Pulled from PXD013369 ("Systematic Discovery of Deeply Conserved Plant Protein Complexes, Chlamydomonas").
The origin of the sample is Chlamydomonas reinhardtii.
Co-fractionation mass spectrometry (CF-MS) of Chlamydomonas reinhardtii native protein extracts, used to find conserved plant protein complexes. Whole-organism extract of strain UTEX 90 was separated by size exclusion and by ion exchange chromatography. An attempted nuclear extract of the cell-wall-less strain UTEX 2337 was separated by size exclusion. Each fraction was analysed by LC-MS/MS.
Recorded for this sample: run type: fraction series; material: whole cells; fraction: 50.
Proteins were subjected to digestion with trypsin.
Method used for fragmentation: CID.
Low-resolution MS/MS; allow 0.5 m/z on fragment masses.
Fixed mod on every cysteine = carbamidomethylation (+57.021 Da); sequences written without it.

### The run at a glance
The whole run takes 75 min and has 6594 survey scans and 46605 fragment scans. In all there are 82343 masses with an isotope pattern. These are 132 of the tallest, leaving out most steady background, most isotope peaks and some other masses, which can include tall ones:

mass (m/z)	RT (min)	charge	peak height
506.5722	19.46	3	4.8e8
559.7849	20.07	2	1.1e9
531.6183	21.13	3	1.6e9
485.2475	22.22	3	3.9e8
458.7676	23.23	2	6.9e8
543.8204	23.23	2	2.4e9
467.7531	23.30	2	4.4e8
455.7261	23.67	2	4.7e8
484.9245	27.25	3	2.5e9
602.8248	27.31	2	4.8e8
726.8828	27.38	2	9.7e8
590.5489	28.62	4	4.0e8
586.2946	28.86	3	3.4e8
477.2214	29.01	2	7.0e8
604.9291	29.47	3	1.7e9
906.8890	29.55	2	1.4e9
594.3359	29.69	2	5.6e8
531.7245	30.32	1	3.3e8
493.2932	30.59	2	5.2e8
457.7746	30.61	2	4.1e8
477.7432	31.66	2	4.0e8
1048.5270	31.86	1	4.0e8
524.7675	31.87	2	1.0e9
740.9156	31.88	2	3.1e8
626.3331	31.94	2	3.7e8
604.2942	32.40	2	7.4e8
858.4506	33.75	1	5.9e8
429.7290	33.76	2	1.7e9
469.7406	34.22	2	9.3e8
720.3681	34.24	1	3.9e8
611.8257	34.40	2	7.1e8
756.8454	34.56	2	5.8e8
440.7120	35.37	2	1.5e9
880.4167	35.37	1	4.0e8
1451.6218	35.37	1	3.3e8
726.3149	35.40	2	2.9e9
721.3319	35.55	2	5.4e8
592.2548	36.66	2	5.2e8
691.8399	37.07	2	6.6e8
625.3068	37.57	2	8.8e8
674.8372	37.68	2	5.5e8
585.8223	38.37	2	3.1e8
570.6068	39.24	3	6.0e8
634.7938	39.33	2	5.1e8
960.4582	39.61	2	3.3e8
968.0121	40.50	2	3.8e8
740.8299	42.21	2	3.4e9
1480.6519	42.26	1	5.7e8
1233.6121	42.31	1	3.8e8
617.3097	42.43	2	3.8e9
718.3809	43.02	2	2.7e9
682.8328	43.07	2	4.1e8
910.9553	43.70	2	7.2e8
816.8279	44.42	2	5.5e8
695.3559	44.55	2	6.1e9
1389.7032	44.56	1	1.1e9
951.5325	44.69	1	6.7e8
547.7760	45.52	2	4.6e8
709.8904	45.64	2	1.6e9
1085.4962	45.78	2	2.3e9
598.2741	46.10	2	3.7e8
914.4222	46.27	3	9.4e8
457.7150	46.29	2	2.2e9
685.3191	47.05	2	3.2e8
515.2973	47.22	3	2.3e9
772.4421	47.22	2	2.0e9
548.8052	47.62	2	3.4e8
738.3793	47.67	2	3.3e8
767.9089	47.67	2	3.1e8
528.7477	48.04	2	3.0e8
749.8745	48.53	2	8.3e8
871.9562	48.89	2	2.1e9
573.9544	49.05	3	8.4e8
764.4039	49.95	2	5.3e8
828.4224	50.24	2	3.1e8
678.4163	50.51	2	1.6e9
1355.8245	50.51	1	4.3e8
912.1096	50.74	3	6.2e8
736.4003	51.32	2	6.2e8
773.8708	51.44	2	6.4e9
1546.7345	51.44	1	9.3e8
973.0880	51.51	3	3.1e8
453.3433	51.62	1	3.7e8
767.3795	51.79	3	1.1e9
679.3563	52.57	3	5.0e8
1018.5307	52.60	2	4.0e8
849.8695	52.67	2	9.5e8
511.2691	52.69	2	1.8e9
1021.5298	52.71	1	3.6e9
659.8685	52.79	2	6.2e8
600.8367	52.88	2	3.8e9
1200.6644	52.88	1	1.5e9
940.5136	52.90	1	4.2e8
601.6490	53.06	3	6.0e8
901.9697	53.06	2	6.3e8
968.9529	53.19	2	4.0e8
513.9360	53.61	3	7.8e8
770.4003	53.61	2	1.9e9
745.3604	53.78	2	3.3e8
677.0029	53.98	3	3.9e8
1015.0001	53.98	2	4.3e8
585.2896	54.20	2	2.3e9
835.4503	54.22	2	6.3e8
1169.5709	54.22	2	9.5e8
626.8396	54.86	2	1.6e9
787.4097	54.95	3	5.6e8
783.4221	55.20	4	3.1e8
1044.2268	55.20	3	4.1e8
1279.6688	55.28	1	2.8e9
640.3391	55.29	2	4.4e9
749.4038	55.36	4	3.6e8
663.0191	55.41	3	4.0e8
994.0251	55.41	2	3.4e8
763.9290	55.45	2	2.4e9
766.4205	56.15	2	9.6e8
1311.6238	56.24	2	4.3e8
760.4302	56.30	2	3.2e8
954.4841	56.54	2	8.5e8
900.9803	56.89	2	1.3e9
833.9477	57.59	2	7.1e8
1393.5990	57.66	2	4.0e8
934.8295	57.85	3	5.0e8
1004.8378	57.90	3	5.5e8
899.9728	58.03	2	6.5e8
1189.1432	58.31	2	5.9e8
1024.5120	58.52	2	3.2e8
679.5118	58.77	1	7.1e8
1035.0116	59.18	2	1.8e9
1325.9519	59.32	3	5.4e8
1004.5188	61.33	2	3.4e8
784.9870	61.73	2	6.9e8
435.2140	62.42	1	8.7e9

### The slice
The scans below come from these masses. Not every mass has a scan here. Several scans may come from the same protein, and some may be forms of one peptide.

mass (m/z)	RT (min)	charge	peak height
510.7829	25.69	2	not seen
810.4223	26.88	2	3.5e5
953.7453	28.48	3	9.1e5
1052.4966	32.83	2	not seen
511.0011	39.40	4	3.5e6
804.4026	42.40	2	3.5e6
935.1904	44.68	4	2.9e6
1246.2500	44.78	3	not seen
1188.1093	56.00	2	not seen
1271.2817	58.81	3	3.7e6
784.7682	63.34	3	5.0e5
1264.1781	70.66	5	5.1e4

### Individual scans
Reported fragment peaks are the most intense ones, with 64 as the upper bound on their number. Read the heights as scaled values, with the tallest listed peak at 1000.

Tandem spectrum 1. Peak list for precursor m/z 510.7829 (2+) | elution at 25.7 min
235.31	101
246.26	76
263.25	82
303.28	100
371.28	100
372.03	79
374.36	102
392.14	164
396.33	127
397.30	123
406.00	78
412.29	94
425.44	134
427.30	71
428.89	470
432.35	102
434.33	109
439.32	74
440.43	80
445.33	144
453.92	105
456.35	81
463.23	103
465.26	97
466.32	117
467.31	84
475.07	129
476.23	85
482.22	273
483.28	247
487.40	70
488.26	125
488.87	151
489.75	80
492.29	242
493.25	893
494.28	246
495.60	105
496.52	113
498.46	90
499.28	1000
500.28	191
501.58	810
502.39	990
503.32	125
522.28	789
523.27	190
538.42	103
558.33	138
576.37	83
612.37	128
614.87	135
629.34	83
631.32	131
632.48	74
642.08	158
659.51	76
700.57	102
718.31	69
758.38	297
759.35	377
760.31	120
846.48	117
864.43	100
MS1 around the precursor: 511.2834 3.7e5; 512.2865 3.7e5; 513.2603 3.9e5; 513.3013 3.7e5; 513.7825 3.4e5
Best match: RVQDIFSR
Match probability: 95%
Alternative assignments: -
Identified fragments: 499.28 b4, 501.58 p-H2O++, 522.28 y4, 759.35 b6, 482.22 b4-NH3, 500.28 b4 13C, 523.27 y4 13C, 392.14 y3-NH3, 612.37 b5, 760.31 b6 13C, 846.48 b7, 864.43 y7

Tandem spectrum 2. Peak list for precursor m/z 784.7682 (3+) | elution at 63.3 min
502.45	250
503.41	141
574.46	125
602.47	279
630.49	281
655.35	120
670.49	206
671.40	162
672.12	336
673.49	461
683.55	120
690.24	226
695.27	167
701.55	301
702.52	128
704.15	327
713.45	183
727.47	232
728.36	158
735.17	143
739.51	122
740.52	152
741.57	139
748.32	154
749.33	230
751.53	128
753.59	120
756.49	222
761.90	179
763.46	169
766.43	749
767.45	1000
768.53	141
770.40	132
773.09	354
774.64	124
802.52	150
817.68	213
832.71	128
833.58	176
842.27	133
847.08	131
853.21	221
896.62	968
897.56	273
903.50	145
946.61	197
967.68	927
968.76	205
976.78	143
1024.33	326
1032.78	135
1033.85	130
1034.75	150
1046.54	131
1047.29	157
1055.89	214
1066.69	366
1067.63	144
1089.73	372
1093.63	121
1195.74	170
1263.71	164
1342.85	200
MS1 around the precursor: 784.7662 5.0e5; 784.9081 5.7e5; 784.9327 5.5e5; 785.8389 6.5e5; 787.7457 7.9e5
Best match: IEVSLQYIFGIGETTAQTILR
Match probability: 99%
Alternative assignments: -
Identified fragments: 967.68 b18-H2O++, 1089.73 y10 or b20++, 704.15 y13++, 1024.33 b19-H2O++, 701.55 y6, 630.49 y5, 502.45 y4, 853.21 b16-H2O++, 1055.89 y19++, 817.68 b15-H2O++, 670.49 b6, 946.61 b8, 833.58 b7, 1263.71 b11, 802.52 y7, 903.50 y8, 976.78 b18++, 1032.78 y9, 842.27 y15++, 702.52 y6 13C, 1093.63 b9, 683.55 y6-H2O

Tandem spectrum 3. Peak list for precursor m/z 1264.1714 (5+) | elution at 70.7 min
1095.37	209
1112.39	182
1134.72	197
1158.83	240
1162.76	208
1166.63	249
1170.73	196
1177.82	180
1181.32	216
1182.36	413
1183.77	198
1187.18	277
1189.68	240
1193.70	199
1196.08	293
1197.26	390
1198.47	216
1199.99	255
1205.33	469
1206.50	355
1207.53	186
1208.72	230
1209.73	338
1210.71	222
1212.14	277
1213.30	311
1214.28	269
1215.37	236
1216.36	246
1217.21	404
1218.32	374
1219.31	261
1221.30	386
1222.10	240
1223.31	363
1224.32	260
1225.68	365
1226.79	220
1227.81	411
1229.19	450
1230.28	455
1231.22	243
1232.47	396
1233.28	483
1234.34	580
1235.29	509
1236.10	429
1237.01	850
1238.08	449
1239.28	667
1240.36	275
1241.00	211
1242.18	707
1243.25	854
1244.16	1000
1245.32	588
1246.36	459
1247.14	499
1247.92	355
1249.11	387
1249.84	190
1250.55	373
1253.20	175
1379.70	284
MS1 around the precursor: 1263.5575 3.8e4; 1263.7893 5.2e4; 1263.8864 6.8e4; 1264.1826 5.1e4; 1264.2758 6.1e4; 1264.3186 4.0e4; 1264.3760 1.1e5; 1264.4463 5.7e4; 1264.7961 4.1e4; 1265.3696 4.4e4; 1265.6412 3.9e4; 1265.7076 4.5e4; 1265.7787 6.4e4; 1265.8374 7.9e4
Best match: not identified

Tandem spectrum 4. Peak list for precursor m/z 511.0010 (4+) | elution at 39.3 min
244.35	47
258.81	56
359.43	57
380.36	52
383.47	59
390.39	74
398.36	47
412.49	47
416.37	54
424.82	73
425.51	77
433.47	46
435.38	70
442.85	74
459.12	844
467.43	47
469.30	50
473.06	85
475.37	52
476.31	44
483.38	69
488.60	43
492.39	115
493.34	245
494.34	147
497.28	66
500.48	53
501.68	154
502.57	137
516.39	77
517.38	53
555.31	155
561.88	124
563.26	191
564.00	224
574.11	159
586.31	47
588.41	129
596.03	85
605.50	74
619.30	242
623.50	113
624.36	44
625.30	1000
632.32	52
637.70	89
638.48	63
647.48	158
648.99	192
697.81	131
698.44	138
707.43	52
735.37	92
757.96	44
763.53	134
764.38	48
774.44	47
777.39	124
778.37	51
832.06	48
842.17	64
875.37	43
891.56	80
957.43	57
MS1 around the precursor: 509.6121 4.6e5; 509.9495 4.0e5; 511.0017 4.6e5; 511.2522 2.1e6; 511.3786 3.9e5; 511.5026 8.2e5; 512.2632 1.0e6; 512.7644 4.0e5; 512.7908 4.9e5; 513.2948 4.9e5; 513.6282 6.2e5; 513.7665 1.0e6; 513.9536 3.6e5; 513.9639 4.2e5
Best match: PAPLHMTFDDGRGDGDVLK
Match probability: 99%
Alternative assignments: -
Identified fragments: 625.30 y17+++, 459.12 y9++, 648.99 y18+++, 563.26 b10++, 574.11 y11++, 647.48 y12++ or b6, 763.53 y14++, 697.81 y13++, 561.88 b16+++, 891.56 b17++, 832.06 y15++

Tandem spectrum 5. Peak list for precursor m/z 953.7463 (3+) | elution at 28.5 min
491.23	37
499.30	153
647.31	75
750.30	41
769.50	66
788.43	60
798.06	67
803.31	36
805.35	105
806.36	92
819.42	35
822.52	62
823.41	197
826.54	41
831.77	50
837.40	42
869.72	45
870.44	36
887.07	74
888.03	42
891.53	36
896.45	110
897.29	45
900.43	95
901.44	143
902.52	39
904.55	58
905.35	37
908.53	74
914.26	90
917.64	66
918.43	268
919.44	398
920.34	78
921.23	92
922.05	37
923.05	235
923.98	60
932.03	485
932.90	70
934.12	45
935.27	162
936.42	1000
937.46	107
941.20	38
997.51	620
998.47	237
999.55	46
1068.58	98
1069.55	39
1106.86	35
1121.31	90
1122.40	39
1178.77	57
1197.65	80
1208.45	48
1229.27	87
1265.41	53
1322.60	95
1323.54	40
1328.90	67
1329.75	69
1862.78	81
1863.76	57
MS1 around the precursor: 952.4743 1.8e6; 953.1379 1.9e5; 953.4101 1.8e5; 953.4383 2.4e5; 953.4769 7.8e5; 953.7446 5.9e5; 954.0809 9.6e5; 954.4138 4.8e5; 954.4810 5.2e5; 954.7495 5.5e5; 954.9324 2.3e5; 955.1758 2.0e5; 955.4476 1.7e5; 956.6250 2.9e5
Best match: SEADTDMKDQSGGPGGEEAPPGVGEEGAGK
Match probability: 99%
Alternative assignments: -
Identified fragments: 997.51 y11, 932.03 b19++, 998.47 y11 13C, 923.05 b19-H2O++, 499.30 y11++, 896.45 b18++, 1068.58 y12, 1322.60 b13, 900.43 y10, 1121.31 y24++, 1229.27 y26++, 1862.78 b19, 1197.65 y13, 647.31 y7, 798.06 y18++, 769.50 y17++, 1178.77 y25++, 1863.76 b19 13C, 1265.41 b12, 831.77 b17++, 1208.45 b11, 826.54 y19++, 750.30 b7, 1323.54 b13 13C, 1069.55 y12 13C, 803.31 y9

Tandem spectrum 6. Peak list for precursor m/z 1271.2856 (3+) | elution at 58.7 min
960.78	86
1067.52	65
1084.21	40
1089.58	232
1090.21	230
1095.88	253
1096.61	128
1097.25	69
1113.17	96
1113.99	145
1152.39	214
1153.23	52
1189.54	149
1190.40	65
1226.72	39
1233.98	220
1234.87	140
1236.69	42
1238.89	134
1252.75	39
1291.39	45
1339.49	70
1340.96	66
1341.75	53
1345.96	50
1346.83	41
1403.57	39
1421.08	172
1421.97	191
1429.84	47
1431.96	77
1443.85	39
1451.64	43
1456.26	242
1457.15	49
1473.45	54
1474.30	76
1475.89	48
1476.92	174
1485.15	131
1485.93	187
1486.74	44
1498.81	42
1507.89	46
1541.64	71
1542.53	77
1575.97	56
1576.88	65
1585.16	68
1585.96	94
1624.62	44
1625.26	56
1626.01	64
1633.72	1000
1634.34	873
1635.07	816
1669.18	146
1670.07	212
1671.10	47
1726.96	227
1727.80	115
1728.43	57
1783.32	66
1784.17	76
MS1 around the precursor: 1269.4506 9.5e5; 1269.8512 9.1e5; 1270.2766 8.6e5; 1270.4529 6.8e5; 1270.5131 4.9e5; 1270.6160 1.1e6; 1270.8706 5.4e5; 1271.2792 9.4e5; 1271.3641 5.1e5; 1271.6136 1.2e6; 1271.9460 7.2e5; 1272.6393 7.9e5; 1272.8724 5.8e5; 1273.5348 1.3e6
Best match: LMIDAPSLQCTLYLGN(+0.98)VTQDDDAALREEMEALGR at M+2
Match probability: 50%
Alternative assignments: LMIDAPSLQCTLYLGNVTQ(+0.98)DDDAALREEMEALGR at M+2 - 35%
Identified fragments (best match): 1633.72 y29++ or b29++, 1095.88 y20++, 1089.58 y29+++, 1726.96 y31++, 1233.98 y22++, 1152.39 y21++, 1421.08 y25++, 1189.54 y32+++, 1669.18 y30++, 1485.15 y26++, 960.78 y17++, 1541.64 y27++, 1585.16 y28++, 1783.32 y32++, 1067.52 y19++

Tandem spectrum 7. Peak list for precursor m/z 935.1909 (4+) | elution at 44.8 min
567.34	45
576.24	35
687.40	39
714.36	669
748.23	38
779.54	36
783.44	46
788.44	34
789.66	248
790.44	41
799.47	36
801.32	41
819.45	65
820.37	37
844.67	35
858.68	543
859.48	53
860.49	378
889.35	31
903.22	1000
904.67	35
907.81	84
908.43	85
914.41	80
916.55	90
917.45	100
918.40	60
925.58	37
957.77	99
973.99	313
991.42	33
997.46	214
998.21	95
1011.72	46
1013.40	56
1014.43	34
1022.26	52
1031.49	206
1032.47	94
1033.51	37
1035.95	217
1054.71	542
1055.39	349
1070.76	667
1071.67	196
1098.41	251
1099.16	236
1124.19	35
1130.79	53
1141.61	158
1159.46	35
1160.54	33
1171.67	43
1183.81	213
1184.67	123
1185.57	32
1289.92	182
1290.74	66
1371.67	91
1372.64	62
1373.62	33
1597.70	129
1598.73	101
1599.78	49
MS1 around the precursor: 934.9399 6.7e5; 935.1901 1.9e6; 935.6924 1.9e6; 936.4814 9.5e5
Best match: ADEEMGDALVKPDPEPEVVPSSASDPVKDEAAADAGK at M+1
Match probability: 90%
Alternative assignments: -
Identified fragments: 903.22 y27+++, 714.36 y22+++ or y8-H2O, 1070.76 y22++, 858.68 y18++, 1054.71 y32+++, 860.49 y26+++, 973.99 y29+++, 1098.41 y33+++, 789.66 y24+++, 1035.95 y31+++, 997.46 y30+++, 1183.81 y24++, 1031.49 b10, 1289.92 y26++, 1141.61 b11-H2O or y34+++, 1597.70 b15, 1598.73 b15 13C, 957.77 y20++, 1032.47 b10 13C, 1371.67 b13, 908.43 y19++, 914.41 b9-H2O, 819.45 b8, 1372.64 b13 13C, 1022.26 y21++, 1011.72 b19++, 1171.67 y12, 801.32 b8-H2O, 687.40 y14++, 748.23 b7, 820.37 b8 13C, 799.47 b15++, 1159.46 b11, 576.24 b5

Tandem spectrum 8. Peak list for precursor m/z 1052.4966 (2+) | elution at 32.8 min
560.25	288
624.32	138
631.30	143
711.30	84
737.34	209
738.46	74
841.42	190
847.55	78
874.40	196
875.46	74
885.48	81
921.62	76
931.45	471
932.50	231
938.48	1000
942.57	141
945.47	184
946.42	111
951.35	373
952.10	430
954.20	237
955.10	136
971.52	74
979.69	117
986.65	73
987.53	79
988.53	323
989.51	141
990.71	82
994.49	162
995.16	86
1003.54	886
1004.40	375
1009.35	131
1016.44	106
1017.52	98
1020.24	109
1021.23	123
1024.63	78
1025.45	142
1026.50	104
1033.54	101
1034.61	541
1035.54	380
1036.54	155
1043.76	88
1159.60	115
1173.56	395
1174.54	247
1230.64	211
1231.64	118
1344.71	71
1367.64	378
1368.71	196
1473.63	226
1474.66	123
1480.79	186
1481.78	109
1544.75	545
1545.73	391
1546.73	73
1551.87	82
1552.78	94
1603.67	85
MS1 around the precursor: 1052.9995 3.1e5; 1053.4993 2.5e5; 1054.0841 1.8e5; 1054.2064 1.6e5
Best match: SDHAAAALHALDGNEAPQMGK
Match probability: 99%
Alternative assignments: -
Identified fragments: 1544.75 b16, 931.45 y9, 1173.56 b12, 1545.73 b16 13C, 1367.64 y13, 951.35 y19++ or b19++, 560.25 y5, 1174.54 b12 13C, 932.50 y9 13C, 1473.63 b15, 1230.64 y12 or b13, 737.34 b8, 1368.71 y13 13C, 874.40 y8 or b9, 1480.79 y14, 945.47 b10, 631.30 y6, 624.32 b7, 1474.66 b15 13C, 979.69 b20++, 1159.60 y11, 946.42 b10 13C, 1481.78 y14 13C, 1552.78 y15 13C, 1043.76 p-H2O++, 1551.87 y15, 885.48 b18++, 847.55 y17++, 738.46 b8 13C, 1344.71 b14

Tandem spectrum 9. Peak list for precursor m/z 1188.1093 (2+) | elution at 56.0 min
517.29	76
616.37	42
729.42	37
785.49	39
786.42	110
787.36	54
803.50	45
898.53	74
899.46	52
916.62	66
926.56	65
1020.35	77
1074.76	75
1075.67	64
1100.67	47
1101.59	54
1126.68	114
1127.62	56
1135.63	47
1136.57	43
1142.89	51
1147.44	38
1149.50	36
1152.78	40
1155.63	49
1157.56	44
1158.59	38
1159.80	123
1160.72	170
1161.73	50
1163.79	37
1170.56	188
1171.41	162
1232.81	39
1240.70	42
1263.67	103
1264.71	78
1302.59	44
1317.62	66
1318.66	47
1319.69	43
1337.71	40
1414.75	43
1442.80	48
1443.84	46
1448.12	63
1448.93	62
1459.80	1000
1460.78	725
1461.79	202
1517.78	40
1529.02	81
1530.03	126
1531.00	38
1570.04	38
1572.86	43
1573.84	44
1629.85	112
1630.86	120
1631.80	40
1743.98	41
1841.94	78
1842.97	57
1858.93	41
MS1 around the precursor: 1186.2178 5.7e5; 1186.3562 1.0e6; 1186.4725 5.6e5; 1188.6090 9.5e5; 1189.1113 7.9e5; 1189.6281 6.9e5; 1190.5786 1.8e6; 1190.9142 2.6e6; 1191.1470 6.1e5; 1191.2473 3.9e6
Best match: QVFEELGIPVHSIFFDNVER
Match probability: 99%
Alternative assignments: -
Identified fragments: 1459.80 y12, 1460.78 y12 13C, 1630.86 y14 13C, 1126.68 y9, 1629.85 y14, 786.42 b7-NH3, 1263.67 y10, 1841.94 b16-NH3, 1264.71 y10 13C, 517.29 y4, 1074.76 y18++, 898.53 b8-H2O, 916.62 b8, 926.56 y7, 1842.97 b16-NH3 13C, 1127.62 y9 13C, 787.36 b7-NH3 13C, 1442.80 y12-NH3, 1443.84 y12-NH3 13C, 803.50 b7, 1573.84 y13 13C, 1572.86 y13, 616.37 b5-NH3, 1858.93 b16, 1743.98 b15, 1232.81 b11-NH3, 785.49 b7-H2O, 729.42 b6-NH3

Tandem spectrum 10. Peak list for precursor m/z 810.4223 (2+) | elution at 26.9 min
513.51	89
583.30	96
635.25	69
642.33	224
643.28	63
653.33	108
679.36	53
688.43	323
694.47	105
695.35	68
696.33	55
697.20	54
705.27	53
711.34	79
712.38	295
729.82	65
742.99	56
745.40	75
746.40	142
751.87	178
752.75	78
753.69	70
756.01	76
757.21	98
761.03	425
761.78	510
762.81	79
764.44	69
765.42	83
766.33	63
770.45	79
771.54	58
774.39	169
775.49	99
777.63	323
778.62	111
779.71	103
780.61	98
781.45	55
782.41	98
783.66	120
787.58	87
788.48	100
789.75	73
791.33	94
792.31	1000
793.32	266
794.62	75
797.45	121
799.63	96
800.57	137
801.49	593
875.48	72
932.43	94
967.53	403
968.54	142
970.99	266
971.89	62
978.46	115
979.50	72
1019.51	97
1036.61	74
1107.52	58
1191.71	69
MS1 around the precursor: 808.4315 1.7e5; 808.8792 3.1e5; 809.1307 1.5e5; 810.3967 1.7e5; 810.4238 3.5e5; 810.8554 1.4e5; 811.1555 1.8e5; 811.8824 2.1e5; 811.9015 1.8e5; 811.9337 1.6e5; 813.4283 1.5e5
Best match: EDLASHPLDEPLKR
Match probability: 99%
Alternative assignments: -
Identified fragments: 801.49 p-H2O++, 967.53 y8, 688.43 y12++, 642.33 y5, 968.54 y8 13C, 978.46 b9, 653.33 b6, 757.21 y6, 513.51 y4, 979.50 b9 13C, 635.25 b6-H2O, 1191.71 y10, 643.28 y5 13C, 1107.52 b10

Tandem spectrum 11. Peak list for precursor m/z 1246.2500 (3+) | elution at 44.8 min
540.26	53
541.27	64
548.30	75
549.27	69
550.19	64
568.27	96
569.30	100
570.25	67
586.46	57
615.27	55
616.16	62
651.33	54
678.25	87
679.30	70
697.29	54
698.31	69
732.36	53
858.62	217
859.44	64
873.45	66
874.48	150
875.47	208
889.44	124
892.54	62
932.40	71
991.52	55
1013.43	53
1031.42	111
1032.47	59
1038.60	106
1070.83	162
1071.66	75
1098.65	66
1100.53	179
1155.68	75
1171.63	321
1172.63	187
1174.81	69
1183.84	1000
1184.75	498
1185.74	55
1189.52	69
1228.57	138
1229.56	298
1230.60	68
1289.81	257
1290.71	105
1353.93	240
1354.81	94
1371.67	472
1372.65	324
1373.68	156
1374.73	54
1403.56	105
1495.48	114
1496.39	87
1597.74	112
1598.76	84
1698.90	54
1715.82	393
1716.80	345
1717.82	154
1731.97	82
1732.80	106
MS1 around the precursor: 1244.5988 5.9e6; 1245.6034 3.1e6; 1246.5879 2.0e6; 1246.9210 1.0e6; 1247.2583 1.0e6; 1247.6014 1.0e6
Best match: ADEEMGDALVKPDPEPEVVPSSASDPVKDEAAADAGK
Match probability: 90%
Alternative assignments: -
Identified fragments: 1183.84 y24++, 1371.67 b13, 1715.82 y18, 1716.80 y18 13C, 1372.65 b13 13C, 1171.63 y12, 1289.81 y26++, 1353.93 y27++, 858.62 y18++, 1172.63 y12 13C, 1070.83 y22++, 1373.68 y14, 1228.57 a12, 1495.48 y30++, 1597.74 b15, 1031.42 b10, 1403.56 y28++, 1598.76 b15 13C, 1731.97 b34++, 548.30 a5, 932.40 b9, 1032.47 b10 13C, 615.27 b6-H2O, 1374.73 y14 13C, 1698.90 y18-NH3, 732.36 y8

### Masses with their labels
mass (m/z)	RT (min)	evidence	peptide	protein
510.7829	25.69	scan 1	RVQDIFSR	Uncharacterized protein (A0A2K3E781)
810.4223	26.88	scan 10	EDLASHPLDEPLKR	Uncharacterized protein (A0A2K3E781)
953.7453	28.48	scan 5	SEADTDMKDQSGGPGGEEAPPGVGEEGAGK	Uncharacterized protein (A0A2K3E781)
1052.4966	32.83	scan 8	SDHAAAALHALDGNEAPQMGK	Uncharacterized protein (A0A2K3E781)
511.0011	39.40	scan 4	PAPLHMTFDDGRGDGDVLK	Uncharacterized protein (A0A2K3E781)
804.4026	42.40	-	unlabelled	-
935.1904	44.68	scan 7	ADEEMGDALVKPDPEPEVVPSSASDPVKDEAAADAGK at M+1	Uncharacterized protein (A0A2K3E781)
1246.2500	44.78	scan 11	ADEEMGDALVKPDPEPEVVPSSASDPVKDEAAADAGK	Uncharacterized protein (A0A2K3E781)
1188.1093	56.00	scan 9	QVFEELGIPVHSIFFDNVER	Uncharacterized protein (A0A2K3E781)
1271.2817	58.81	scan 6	LMIDAPSLQCTLYLGN(+0.98)VTQDDDAALREEMEALGR at M+2 (uncertain)	Uncharacterized protein (A0A2K3E781)
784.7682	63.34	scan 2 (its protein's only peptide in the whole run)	IEVSLQYIFGIGETTAQTILR	Uncharacterized protein (A8JDP6) (rests on one peptide)
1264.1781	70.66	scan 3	unlabelled	-

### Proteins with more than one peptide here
- Scans 1, 4, 5, 6, 7, 8, 9, 10 and 11: 8 peptides of Uncharacterized protein (CHLRE_01g038850v5, A0A2K3E781). These scans cover residues 97-133, 210-229, 250-263, 397-415, 438-471, 557-586, 641-648 and 699-719 of its 1260 residues.